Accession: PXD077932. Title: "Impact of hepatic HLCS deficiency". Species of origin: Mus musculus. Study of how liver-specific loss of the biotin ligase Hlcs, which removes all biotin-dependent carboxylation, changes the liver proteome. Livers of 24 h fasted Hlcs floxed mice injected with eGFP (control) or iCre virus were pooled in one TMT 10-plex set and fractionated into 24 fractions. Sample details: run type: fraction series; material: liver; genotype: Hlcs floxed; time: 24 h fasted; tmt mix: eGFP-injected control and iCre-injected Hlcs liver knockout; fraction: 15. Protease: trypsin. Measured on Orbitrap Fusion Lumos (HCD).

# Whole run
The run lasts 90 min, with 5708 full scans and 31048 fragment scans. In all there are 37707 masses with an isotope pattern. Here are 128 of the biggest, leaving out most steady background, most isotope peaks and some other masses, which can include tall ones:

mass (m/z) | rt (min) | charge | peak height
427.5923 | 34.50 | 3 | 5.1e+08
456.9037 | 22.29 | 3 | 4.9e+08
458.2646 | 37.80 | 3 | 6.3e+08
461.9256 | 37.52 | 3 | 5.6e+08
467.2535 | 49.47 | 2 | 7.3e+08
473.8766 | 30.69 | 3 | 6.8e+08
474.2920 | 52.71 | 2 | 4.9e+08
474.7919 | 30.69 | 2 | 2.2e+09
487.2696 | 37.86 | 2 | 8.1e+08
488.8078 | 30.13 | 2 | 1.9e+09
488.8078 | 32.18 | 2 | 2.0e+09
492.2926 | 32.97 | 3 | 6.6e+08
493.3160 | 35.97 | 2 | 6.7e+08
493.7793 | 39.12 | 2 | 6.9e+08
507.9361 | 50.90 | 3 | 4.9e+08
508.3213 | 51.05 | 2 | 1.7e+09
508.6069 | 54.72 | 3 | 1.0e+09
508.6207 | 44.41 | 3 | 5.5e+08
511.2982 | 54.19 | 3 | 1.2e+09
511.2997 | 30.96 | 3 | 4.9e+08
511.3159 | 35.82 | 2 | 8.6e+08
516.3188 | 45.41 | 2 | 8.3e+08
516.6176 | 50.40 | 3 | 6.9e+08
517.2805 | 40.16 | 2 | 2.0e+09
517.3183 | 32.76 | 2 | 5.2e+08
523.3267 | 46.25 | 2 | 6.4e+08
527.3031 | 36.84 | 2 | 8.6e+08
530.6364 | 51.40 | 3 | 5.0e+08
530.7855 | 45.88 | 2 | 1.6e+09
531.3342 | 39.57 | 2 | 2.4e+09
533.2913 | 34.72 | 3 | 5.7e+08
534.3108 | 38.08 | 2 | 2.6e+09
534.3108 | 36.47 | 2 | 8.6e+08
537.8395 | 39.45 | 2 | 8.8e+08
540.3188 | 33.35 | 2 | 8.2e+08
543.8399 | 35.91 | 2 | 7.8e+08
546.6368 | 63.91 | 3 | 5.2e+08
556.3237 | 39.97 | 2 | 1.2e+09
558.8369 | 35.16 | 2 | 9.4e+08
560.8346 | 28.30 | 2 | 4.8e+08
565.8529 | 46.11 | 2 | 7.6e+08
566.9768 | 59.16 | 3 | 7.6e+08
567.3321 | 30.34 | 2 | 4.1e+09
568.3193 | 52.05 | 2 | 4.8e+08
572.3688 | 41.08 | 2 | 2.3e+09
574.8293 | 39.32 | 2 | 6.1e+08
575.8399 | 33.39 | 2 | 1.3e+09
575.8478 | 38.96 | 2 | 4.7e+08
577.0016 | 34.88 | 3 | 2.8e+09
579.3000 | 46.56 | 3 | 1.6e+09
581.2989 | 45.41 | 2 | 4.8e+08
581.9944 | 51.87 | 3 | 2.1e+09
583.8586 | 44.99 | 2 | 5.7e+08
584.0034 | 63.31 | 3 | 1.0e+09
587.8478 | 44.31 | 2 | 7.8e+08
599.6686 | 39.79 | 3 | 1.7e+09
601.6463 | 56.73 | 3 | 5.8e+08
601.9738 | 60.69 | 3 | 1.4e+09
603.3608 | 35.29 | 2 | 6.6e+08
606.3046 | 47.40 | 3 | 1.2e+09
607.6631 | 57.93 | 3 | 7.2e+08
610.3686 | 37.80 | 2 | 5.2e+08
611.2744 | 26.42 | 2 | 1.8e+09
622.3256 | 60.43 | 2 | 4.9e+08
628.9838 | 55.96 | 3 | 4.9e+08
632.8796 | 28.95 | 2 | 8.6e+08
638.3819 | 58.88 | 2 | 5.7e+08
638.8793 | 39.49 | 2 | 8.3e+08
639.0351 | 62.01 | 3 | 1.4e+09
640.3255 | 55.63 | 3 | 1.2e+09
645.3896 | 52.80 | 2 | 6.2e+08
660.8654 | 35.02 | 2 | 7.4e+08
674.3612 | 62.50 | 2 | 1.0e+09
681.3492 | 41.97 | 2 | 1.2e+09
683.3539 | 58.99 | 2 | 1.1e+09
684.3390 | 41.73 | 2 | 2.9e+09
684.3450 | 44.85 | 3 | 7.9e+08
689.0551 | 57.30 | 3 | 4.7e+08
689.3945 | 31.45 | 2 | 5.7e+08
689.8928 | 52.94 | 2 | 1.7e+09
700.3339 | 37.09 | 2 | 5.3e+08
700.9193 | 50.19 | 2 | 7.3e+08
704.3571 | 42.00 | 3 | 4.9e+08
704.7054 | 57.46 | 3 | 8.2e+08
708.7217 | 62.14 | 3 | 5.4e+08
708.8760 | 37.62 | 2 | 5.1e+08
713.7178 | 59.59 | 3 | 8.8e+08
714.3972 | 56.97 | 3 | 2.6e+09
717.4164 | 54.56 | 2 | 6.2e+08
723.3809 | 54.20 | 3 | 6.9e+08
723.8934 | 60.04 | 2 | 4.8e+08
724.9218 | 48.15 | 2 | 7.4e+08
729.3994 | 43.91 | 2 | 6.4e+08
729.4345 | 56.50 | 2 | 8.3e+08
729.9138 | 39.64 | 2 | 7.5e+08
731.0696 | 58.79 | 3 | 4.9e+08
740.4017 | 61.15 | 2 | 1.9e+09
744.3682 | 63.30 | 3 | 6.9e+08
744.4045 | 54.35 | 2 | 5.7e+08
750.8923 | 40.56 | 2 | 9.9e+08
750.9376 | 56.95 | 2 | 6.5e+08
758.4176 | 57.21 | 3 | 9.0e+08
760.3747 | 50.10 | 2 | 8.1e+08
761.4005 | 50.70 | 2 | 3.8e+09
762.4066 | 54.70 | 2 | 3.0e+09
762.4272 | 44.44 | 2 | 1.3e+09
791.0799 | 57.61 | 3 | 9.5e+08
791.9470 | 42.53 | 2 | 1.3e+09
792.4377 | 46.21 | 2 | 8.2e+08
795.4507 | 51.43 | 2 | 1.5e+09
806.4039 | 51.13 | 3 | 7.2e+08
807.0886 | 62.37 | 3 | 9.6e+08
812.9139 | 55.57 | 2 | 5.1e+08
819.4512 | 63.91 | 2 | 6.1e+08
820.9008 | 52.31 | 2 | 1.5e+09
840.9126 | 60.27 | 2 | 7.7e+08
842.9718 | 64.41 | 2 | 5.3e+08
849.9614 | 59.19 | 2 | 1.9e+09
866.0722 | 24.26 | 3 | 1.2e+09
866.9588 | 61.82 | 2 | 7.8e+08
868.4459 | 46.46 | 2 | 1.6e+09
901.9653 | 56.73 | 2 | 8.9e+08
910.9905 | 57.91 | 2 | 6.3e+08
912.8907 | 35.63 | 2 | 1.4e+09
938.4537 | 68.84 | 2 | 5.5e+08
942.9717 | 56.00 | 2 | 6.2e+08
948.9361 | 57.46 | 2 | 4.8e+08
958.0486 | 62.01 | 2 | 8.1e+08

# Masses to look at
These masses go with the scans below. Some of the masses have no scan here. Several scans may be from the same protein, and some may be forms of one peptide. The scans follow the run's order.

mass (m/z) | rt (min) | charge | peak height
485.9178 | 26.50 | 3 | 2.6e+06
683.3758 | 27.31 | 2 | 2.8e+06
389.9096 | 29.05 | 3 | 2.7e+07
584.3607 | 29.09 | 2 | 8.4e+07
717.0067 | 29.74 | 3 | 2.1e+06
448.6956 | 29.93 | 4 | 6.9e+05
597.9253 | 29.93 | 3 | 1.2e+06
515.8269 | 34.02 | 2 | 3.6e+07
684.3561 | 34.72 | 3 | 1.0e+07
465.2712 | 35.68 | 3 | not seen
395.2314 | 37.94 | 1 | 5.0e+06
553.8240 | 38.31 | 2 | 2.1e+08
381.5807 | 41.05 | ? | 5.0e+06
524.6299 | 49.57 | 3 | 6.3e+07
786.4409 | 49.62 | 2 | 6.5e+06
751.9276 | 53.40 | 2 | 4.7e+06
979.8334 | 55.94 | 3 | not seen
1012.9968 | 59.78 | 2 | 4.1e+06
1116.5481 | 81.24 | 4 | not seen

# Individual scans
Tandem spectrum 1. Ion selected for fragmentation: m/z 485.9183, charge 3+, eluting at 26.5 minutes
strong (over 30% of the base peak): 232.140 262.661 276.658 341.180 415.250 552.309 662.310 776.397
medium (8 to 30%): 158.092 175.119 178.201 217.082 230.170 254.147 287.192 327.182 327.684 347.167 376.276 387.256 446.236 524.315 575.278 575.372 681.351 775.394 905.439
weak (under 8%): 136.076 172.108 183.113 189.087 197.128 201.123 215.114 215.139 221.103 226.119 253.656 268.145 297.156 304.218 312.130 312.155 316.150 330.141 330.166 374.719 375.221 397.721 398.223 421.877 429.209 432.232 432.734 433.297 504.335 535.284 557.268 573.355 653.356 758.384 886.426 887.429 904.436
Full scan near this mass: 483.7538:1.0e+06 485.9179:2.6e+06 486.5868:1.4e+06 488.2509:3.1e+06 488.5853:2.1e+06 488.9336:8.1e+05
Matched peaks:
* 175.119 = y1
* 232.140 = y2
* 347.167 = y3
* 446.236 = y4
* 575.278 = y5
* 662.310 = y6
* 775.394 = y7
* 904.436 = y8
* 287.192 = b1
* 415.250 = b2
* 552.309 = b3
* 276.658 = b3^2
* 681.351 = b4
* 341.180 = b4^2
* 397.721 = b5^2
* 158.092 = y1-NH3
* 215.114 = y2-NH3
* 330.141 = y3-NH3
* 429.209 = y4-NH3
* 557.268 = y5-H2O
* 886.426 = y8-H2O
* 398.223 = b2-NH3
* 535.284 = b3-NH3
* 268.145 = b3-NH3^2
* 432.232 = b6-H2O^2
* 387.256 = a2
* 524.315 = a3
* 653.356 = a4
* 183.113 = internal LS-H2O
* 189.087 = internal SE-CO
* 201.123 = internal LS
* 217.082 = internal SE
* 312.155 = internal ELS-H2O
* 316.150 = internal SEV
* 330.166 = internal ELS
* 230.170 = intact tag
Peptide matches:
#1 [TMT6plex]-GQHELSEVDGR | confident, 99%

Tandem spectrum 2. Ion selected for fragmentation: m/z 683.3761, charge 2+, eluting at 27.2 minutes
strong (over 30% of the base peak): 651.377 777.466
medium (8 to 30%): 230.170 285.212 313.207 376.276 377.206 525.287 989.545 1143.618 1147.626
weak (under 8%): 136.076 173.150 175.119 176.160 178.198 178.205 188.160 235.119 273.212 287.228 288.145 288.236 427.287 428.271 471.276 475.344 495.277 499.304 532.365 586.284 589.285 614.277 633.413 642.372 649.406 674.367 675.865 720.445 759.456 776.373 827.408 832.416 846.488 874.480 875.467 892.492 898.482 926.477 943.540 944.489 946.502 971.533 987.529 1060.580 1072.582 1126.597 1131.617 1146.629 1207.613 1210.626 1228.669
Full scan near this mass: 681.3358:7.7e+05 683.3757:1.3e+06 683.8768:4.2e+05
Matched peaks:
* 376.276 = y1
* 475.344 = y2
* 532.365 = y3
* 633.413 = y4
* 720.445 = y5
* 777.466 = y6
* 892.492 = y7
* 989.545 = y8
* 495.277 = y8^2
* 377.206 = b1
* 589.285 = b3
* 759.456 = y6-H2O
* 874.480 = y7-H2O
* 875.467 = y7-NH3
* 971.533 = y8-H2O
* 525.287 = b3-CH4SO
* 827.408 = b7-CH4SO
* 926.477 = b8-CH4SO
* 651.377 = p-CH4SO^2
* 674.367 = p-H2O^2
* 230.170 = intact tag
Peptide matches:
#1 [TMT6plex]-M[Oxidation]PN[Deamidated]GSTGVK[TMT6plex] | confident, 99%

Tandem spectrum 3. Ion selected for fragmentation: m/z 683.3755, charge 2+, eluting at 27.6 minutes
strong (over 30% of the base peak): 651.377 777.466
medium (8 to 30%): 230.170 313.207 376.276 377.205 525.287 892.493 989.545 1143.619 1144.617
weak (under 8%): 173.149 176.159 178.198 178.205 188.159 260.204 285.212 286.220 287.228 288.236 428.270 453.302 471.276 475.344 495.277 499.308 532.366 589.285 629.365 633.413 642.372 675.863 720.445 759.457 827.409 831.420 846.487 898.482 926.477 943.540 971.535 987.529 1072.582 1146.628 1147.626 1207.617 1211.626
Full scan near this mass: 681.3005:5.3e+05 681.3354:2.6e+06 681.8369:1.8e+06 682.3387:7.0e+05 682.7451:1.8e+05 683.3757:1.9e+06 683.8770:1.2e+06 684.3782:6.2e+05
The same precursor as scan 2 and at about the same time. Shared peaks include scan 2's y2, y3, y4, y5, y6, y7, y8 and y8^2.
Matched peaks:
* 376.276 = y1
* 475.344 = y2
* 532.366 = y3
* 633.413 = y4
* 720.445 = y5
* 777.466 = y6
* 892.493 = y7
* 989.545 = y8
* 495.277 = y8^2
* 377.205 = b1
* 589.285 = b3
* 759.457 = y6-H2O
* 971.535 = y8-H2O
* 525.287 = b3-CH4SO
* 827.409 = b7-CH4SO
* 926.477 = b8-CH4SO
* 651.377 = p-CH4SO^2
* 230.170 = intact tag
Peptide matches:
#1 [TMT6plex]-M[Oxidation]PN[Deamidated]GSTGVK[TMT6plex] | confident, 99%

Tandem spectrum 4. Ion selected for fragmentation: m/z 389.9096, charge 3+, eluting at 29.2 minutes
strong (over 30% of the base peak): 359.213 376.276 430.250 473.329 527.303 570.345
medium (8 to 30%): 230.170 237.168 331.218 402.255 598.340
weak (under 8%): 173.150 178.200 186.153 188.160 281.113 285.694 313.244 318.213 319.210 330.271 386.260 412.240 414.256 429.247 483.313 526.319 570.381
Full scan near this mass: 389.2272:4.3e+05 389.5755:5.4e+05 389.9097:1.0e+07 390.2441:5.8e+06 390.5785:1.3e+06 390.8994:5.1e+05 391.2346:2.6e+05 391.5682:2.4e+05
Matched peaks:
* 376.276 = y1
* 473.329 = y2
* 237.168 = y2^2
* 570.381 = y3
* 285.694 = y3^2
* 359.213 = b1
* 430.250 = b2
* 527.303 = b3
* 598.340 = b4
* 412.240 = b2-H2O
* 331.218 = a1
* 402.255 = a2
* 570.345 = a4
* 230.170 = intact tag
Peptide matches:
#1 [TMT6plex]-EAPAPPK[TMT6plex] | confident, 99%

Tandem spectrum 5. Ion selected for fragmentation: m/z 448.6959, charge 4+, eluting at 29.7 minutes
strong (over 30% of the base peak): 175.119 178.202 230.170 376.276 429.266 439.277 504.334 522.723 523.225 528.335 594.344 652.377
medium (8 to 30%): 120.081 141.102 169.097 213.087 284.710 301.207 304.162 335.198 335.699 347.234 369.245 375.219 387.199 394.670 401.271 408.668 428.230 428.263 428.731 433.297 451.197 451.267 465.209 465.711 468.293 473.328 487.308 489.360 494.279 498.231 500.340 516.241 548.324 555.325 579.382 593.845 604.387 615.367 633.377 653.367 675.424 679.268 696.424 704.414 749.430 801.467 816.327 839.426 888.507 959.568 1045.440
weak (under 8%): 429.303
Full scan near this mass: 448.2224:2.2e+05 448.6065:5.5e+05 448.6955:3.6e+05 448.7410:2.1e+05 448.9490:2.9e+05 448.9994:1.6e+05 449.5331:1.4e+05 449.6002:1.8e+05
Matched peaks:
* 175.119 = y1
* 304.162 = y2
* 451.197 = y3
* 679.268 = b5
* 816.327 = b6
* 408.668 = b6^2
* 465.209 = b7^2
* 522.723 = b8^2
* 387.199 = y3-CH4SO
* 516.241 = y4-CH4SO
Peptide matches:
#1 DERYDHLDPAEM[Oxidation]ER | fairly confident, 90%

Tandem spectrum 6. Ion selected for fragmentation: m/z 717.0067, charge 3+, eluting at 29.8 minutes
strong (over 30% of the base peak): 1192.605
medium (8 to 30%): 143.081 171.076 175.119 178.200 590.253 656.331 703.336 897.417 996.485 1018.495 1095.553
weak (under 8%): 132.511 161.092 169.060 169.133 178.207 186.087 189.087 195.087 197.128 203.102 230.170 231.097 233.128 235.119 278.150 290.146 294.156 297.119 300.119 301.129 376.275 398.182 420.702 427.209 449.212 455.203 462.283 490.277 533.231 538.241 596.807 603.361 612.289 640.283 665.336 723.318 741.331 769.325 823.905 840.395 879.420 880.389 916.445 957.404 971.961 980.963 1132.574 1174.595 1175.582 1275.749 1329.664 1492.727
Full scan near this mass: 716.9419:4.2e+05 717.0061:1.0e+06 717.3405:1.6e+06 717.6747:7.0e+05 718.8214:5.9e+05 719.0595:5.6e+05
Matched peaks:
* 175.119 = y1
* 290.146 = y2
* 533.231 = y4
* 590.253 = y5
* 703.336 = y6
* 840.395 = y7
* 420.702 = y7^2
* 897.417 = y8
* 449.212 = y8^2
* 996.485 = y9
* 1095.553 = y10
* 1192.605 = y11
* 596.807 = y11^2
* 1329.664 = y12
* 665.336 = y12^2
* 1492.727 = y13
* 823.905 = y15^2
* 916.445 = y17^2
* 980.963 = y18^2
* 189.087 = b2
* 957.404 = b9
* 880.389 = y8-NH3
* 1174.595 = y11-H2O
* 1175.582 = y11-NH3
* 656.331 = y12-H2O^2
* 971.961 = y18-H2O^2
* 171.076 = b2-H2O
* 300.119 = b3-H2O
* 161.092 = a2
* 169.133 = internal PV-CO
* 186.087 = internal GQ
* 195.087 = internal GH
* 197.128 = internal PV
* 203.102 = internal TE-CO
* 231.097 = internal TE
* 235.119 = internal HP
* 294.156 = internal VGH
* 301.129 = internal YH
* 398.182 = internal PYH
* 455.203 = internal GPYH
* 490.277 = internal PVVGH
* 603.361 = internal PVVGHI
Peptide matches:
#1 STEGQGPYHPVVGHIGNEDR | confident, 99%

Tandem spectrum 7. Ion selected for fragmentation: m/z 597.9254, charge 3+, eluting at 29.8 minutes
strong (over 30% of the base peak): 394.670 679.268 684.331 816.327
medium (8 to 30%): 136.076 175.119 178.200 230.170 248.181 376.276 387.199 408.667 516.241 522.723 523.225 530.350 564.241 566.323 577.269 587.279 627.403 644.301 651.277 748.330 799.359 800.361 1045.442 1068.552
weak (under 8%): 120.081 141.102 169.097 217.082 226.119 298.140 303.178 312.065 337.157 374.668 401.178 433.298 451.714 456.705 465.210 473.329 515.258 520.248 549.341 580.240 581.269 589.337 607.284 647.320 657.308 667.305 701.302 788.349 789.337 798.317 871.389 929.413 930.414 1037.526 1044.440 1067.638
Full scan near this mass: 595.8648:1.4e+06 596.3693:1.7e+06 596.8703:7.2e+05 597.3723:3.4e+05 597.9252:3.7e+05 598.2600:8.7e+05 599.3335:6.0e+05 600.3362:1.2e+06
Same neutral mass as scan 5, in a different charge state and at about the same time. Recurring here: that scan's b5, b6, b6^2, b7^2, b8^2 and y1.
Matched peaks:
* 175.119 = y1
* 580.240 = y4
* 651.277 = y5
* 748.330 = y6
* 374.668 = y6^2
* 401.178 = b3
* 564.241 = b4
* 679.268 = b5
* 816.327 = b6
* 408.667 = b6^2
* 929.413 = b7
* 465.210 = b7^2
* 1044.440 = b8
* 522.723 = b8^2
* 387.199 = y3-CH4SO
* 516.241 = y4-CH4SO
* 587.279 = y5-CH4SO
* 684.331 = y6-CH4SO
* 799.359 = y7-CH4SO
* 798.317 = b6-H2O
* 217.082 = a2
* 298.140 = internal PAE
* 136.076 = imm. Y
Peptide matches:
#1 DERYDHLDPAEM[Oxidation]ER | confident, 99%

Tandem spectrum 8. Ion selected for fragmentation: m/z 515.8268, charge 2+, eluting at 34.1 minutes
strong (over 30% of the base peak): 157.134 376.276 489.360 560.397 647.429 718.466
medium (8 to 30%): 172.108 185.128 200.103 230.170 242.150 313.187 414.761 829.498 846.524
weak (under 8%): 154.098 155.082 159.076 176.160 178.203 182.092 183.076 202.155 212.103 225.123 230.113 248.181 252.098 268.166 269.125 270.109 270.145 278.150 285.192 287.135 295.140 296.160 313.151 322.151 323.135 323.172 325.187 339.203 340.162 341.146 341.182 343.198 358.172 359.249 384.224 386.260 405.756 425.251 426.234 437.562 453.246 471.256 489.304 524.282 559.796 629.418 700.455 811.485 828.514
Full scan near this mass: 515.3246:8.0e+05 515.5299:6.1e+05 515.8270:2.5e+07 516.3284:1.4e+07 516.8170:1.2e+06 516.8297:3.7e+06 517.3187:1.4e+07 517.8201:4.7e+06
Matched peaks:
* 376.276 = y1
* 489.360 = y2
* 560.397 = y3
* 647.429 = y4
* 718.466 = y5
* 846.524 = y6
* 185.128 = b2
* 313.187 = b3
* 384.224 = b4
* 471.256 = b5
* 359.249 = y1-NH3
* 629.418 = y4-H2O
* 700.455 = y5-H2O
* 828.514 = y6-H2O
* 829.498 = y6-NH3
* 414.761 = y6-H2O^2
* 296.160 = b3-NH3
* 453.246 = b5-H2O
* 524.282 = b6-H2O
* 157.134 = a2
* 285.192 = a3
* 159.076 = internal AS
* 172.108 = internal QA-CO
* 200.103 = internal QA
* 212.103 = internal ASA-H2O
* 230.113 = internal ASA
* 242.150 = internal LQ
* 269.125 = internal QAS-H2O
* 287.135 = internal QAS
* 343.198 = internal ASAL
* 358.172 = internal QASA
* 230.170 = intact tag
Peptide matches:
#1 ALQASALK[TMT6plex] | confident, 99%

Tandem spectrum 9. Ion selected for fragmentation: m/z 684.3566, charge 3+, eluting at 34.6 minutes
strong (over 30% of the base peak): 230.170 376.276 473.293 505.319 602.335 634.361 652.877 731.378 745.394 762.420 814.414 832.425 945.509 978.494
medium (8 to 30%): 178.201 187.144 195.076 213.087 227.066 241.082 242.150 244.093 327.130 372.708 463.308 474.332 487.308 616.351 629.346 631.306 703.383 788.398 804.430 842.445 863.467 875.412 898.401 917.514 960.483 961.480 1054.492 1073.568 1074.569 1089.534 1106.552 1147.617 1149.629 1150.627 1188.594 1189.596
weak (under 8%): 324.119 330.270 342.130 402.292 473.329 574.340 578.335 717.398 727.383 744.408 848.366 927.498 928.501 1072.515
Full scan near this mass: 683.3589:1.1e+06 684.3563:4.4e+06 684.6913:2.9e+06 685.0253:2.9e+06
Matched peaks:
* 376.276 = y1
* 505.319 = y2
* 634.361 = y3
* 762.420 = y4
* 863.467 = y5
* 978.494 = y6
* 1106.552 = y7
* 473.293 = b2
* 602.335 = b3
* 731.378 = b4
* 832.425 = b5
* 945.509 = b6
* 1073.568 = b7
* 1188.594 = b8
* 487.308 = y2-H2O
* 616.351 = y3-H2O
* 744.408 = y4-H2O
* 745.394 = y4-NH3
* 372.708 = y4-H2O^2
* 960.483 = y6-H2O
* 1089.534 = y7-NH3
* 814.414 = b5-H2O
* 927.498 = b6-H2O
* 574.340 = a3
* 703.383 = a4
* 804.430 = a5
* 917.514 = a6
* 242.150 = internal IQ
* 244.093 = internal QD
* 717.398 = internal K[TMT6plex]EET
* 230.170 = intact tag
* 928.501 = b6-H2O iso1
* 961.480 = y6-H2O iso1
* 1074.569 = b7 iso1
* 1189.596 = b8 iso1
Peptide matches:
#1 DK[TMT6plex]EETIQDTQEEK[TMT6plex] | confident, 99%

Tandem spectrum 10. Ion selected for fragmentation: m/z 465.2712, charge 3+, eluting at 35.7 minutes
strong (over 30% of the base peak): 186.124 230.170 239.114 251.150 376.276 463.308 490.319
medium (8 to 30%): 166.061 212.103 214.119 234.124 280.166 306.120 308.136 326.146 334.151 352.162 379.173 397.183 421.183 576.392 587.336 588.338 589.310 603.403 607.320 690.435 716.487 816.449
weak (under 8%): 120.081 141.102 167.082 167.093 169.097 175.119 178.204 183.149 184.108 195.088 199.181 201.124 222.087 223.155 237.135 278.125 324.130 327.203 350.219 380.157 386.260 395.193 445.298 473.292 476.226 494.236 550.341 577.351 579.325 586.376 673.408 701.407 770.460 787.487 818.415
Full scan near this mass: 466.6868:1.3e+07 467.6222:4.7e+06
Matched peaks:
* 376.276 = y1
* 463.308 = y2
* 576.392 = y3
* 690.435 = y4
* 787.487 = y5
* 239.114 = b2
* 326.146 = b3
* 397.183 = b4
* 494.236 = b5
* 607.320 = b6
* 818.415 = b8
* 445.298 = y2-H2O
* 223.155 = y2-H2O^2
* 673.408 = y4-NH3
* 770.460 = y5-NH3
* 308.136 = b3-H2O
* 379.173 = b4-H2O
* 476.226 = b5-H2O
* 589.310 = b6-H2O
* 579.325 = a6
* 141.102 = internal AP-CO
* 169.097 = internal AP
* 184.108 = internal PN-CO
* 201.124 = internal IS
* 212.103 = internal PN
* 230.170 = intact tag
Peptide matches:
#1 THSAPLPNISK[TMT6plex] | confident, 99%

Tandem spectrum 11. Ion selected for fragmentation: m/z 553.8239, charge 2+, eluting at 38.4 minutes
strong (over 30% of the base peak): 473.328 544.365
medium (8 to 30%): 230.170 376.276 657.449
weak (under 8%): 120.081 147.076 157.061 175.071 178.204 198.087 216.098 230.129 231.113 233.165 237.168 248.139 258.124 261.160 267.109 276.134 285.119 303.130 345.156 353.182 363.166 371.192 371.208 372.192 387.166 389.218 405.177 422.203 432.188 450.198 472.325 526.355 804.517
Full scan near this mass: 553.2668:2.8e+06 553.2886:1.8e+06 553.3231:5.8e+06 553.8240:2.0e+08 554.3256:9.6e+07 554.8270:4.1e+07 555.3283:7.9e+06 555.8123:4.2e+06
Matched peaks:
* 376.276 = y1
* 473.328 = y2
* 544.365 = y3
* 657.449 = y4
* 804.517 = y5
* 175.071 = b2
* 303.130 = b3
* 450.198 = b4
* 526.355 = y3-H2O
* 157.061 = b2-H2O
* 285.119 = b3-H2O
* 432.188 = b4-H2O
* 147.076 = a2
* 422.203 = a4
* 198.087 = internal SQ-H2O
* 216.098 = internal SQ
* 233.165 = internal FL-CO
* 248.139 = internal QF-CO
* 261.160 = internal FL
* 276.134 = internal QF
* 345.156 = internal SQF-H2O
* 363.166 = internal SQF
* 389.218 = internal QFL
* 120.081 = imm. F
* 230.170 = intact tag
Peptide matches:
#1 SSQFLAPK[TMT6plex] | confident, 99%

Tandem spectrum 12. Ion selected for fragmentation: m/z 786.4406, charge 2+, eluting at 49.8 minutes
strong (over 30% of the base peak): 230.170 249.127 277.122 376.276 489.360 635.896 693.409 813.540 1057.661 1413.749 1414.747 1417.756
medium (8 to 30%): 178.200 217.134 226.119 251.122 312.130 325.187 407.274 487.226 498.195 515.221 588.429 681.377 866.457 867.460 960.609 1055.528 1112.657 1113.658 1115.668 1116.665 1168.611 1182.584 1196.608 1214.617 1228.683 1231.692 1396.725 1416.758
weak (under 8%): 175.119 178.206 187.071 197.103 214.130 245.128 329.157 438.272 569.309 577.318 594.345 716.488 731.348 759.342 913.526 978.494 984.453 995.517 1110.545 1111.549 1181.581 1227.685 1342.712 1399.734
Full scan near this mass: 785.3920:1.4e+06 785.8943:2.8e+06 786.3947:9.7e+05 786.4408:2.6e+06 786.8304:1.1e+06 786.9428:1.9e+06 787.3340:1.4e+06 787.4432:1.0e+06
Matched peaks:
* 376.276 = y1
* 489.360 = y2
* 588.429 = y3
* 716.488 = y4
* 813.540 = y5
* 960.609 = y6
* 1057.661 = y7
* 635.896 = y9^2
* 693.409 = y10^2
* 187.071 = b2
* 515.221 = b5
* 759.342 = b7
* 984.453 = b9
* 1196.608 = b11
* 498.195 = b5-NH3
* 487.226 = a5
* 731.348 = a7
* 1168.611 = a11
* 214.130 = internal GR
* 217.134 = internal PF-CO
* 226.119 = internal PQ
* 245.128 = internal PF
* 325.187 = internal PQV
* 329.157 = internal DGR
* 438.272 = internal PQVI
* 569.309 = internal PFPQV
* 230.170 = intact tag
Peptide matches:
#1 ADDGRPFPQVIK[TMT6plex] | confident, 99%

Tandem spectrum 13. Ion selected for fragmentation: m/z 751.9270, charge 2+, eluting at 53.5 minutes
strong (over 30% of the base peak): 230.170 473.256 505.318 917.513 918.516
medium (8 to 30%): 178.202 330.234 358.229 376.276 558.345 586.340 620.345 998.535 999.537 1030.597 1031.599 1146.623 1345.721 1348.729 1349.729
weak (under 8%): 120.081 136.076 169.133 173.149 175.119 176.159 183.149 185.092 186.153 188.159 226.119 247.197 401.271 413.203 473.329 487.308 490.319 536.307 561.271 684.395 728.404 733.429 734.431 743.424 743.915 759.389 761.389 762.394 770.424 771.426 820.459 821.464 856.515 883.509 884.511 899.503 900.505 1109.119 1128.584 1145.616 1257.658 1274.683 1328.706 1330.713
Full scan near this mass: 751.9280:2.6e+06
Matched peaks:
* 376.276 = y1
* 505.318 = y2
* 620.345 = y3
* 733.429 = y4
* 820.459 = y5
* 917.513 = y6
* 1030.597 = y7
* 1145.616 = y8
* 358.229 = b1
* 473.256 = b2
* 586.340 = b3
* 770.424 = b5
* 883.509 = b6
* 998.535 = b7
* 487.308 = y2-H2O
* 899.503 = y6-H2O
* 330.234 = a1
* 558.345 = a3
* 185.092 = internal PS
* 413.203 = internal DLPS
* 230.170 = intact tag
* 900.505 = y6-H2O iso1
Peptide matches:
#1 [TMT6plex]-QDLPSLDEK[TMT6plex] | confident, 99%

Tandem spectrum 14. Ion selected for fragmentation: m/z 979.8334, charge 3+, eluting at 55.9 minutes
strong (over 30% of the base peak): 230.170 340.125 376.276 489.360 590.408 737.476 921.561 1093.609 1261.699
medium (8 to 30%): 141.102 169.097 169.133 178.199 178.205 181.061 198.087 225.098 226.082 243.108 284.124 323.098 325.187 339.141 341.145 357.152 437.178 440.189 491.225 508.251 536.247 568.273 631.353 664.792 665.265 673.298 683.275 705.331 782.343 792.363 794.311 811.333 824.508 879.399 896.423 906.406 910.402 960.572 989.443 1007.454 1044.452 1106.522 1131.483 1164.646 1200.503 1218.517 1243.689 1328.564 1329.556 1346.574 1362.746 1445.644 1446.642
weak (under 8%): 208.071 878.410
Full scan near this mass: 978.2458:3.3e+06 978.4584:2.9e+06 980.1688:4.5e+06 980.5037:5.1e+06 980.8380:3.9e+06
Matched peaks:
* 376.276 = y1
* 489.360 = y2
* 590.408 = y3
* 737.476 = y4
* 824.508 = y5
* 921.561 = y6
* 1093.609 = y8
* 1164.646 = y9
* 1261.699 = y10
* 631.353 = y10^2
* 1362.746 = y11
* 243.108 = b2
* 357.152 = b3
* 960.572 = y7-H2O
* 1243.689 = y10-H2O
* 225.098 = b2-H2O
* 226.082 = b2-NH3
* 339.141 = b3-H2O
* 340.125 = b3-NH3
* 437.178 = b4-NH3
* 536.247 = b5-NH3
* 906.406 = b8-H2O
* 1044.452 = b9-NH3
* 1131.483 = b10-NH3
* 1218.517 = b11-NH3
* 1346.574 = b12-NH3
* 673.298 = b12-H2O^2
* 1445.644 = b13-NH3
* 141.102 = internal PA-CO
* 169.097 = internal PA
* 284.124 = internal PAD
* 325.187 = internal PVQ
* 341.145 = internal PADG
* 440.189 = internal HSSQ
* 568.273 = internal PVQNE
* 705.331 = internal PVQNEH
* 230.170 = intact tag
* 1446.642 = b13-NH3 iso1
Peptide matches:
#1 QNNPVQNEHSSQVLTPADGPSFTLK[TMT6plex] | confident, 99%

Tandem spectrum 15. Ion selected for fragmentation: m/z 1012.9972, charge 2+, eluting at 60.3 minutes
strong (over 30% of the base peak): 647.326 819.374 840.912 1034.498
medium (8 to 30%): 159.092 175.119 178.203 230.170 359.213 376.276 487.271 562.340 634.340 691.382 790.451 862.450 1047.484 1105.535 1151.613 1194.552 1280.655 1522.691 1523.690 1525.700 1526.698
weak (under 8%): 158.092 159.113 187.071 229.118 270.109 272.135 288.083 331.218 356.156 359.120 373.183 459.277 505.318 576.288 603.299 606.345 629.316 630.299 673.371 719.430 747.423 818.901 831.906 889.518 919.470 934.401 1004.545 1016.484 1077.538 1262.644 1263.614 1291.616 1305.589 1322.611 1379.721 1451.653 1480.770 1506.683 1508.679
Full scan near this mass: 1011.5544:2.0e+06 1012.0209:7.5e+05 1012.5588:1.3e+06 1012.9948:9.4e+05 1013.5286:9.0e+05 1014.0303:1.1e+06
Matched peaks: no assignments
Peptide matches: not identified

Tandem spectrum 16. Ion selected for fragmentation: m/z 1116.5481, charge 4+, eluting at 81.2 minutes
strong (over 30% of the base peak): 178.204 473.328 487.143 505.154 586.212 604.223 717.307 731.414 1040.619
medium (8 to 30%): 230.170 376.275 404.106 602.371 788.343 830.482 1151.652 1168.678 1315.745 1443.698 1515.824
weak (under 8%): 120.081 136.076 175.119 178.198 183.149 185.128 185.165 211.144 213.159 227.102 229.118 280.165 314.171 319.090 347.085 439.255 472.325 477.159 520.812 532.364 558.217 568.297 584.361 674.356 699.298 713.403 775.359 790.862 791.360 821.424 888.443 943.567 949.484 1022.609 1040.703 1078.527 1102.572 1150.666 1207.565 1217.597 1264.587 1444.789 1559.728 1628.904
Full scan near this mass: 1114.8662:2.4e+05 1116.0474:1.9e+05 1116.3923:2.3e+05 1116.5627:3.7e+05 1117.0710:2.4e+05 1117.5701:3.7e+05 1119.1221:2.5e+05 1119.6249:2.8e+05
Matched peaks:
* 175.119 = y1
* 775.359 = y6
* 888.443 = y7
* 1102.572 = y9
* 1217.597 = y10
* 1443.698 = y12
* 674.356 = b4
* 821.424 = b5
* 949.484 = b6
* 1078.527 = b7
* 1207.565 = b8
* 1264.587 = b9
* 120.081 = imm. F
* 230.170 = intact tag
Peptide matches:
#1 [TMT6plex]-EVSEFQEEGMNAINLPLSPISFELDPEDTLLEENEVR at M+1 | fairly confident, 85%

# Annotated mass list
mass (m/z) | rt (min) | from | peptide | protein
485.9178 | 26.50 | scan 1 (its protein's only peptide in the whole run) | [TMT6plex]-GQHELSEVDGR | Dsg2 (rests on one peptide)
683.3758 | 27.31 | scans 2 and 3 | [TMT6plex]-M[Oxidation]PN[Deamidated]GSTGVK[TMT6plex] | Hspa4l
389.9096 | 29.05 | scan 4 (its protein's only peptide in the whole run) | [TMT6plex]-EAPAPPK[TMT6plex] | Rpl23a (rests on one peptide)
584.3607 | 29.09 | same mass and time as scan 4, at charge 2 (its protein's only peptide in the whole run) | [TMT6plex]-EAPAPPK[TMT6plex] | Rpl23a (rests on one peptide)
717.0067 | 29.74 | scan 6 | STEGQGPYHPVVGHIGNEDR | Cobll1
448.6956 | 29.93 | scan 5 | DERYDHLDPAEM[Oxidation]ER | Hspa4l
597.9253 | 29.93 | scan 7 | DERYDHLDPAEM[Oxidation]ER | Hspa4l
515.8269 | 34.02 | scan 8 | ALQASALK[TMT6plex] | Aldoa
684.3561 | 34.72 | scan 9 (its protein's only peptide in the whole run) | DK[TMT6plex]EETIQDTQEEK[TMT6plex] | Epb41l2 (rests on one peptide)
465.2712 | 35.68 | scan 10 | THSAPLPNISK[TMT6plex] | Cobll1
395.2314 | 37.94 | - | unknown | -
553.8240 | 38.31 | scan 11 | SSQFLAPK[TMT6plex] | Stard10
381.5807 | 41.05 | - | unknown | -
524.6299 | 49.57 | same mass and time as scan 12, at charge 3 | ADDGRPFPQVIK[TMT6plex] | Aldoa
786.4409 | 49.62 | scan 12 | ADDGRPFPQVIK[TMT6plex] | Aldoa
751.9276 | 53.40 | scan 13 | [TMT6plex]-QDLPSLDEK[TMT6plex] | Hspa4l
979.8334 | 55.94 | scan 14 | QNNPVQNEHSSQVLTPADGPSFTLK[TMT6plex] | Cobll1
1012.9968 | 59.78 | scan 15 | unknown | -
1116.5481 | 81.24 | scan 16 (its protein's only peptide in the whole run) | [TMT6plex]-EVSEFQEEGMNAINLPLSPISFELDPEDTLLEENEVR at M+1 | Parva (rests on one peptide)

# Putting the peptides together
- Scans 2, 3, 5, 7 and 13: 3 peptides of Heat shock 70 kDa protein 4L (Hspa4l, P48722). These scans cover residues 94-102, 186-194 and 723-736 of its 838 residues.
- Scans 6, 10 and 14: 3 peptides of Cordon-bleu protein-like 1 (Cobll1, Q3UMF0). These scans cover residues 563-582, 1005-1015 and 1187-1211 of its 1273 residues.
- Scans 8 and 12: 2 peptides of Fructose-bisphosphate aldolase A (Aldoa, P05064). These scans cover residues 88-99 and 305-312 of its 364 residues.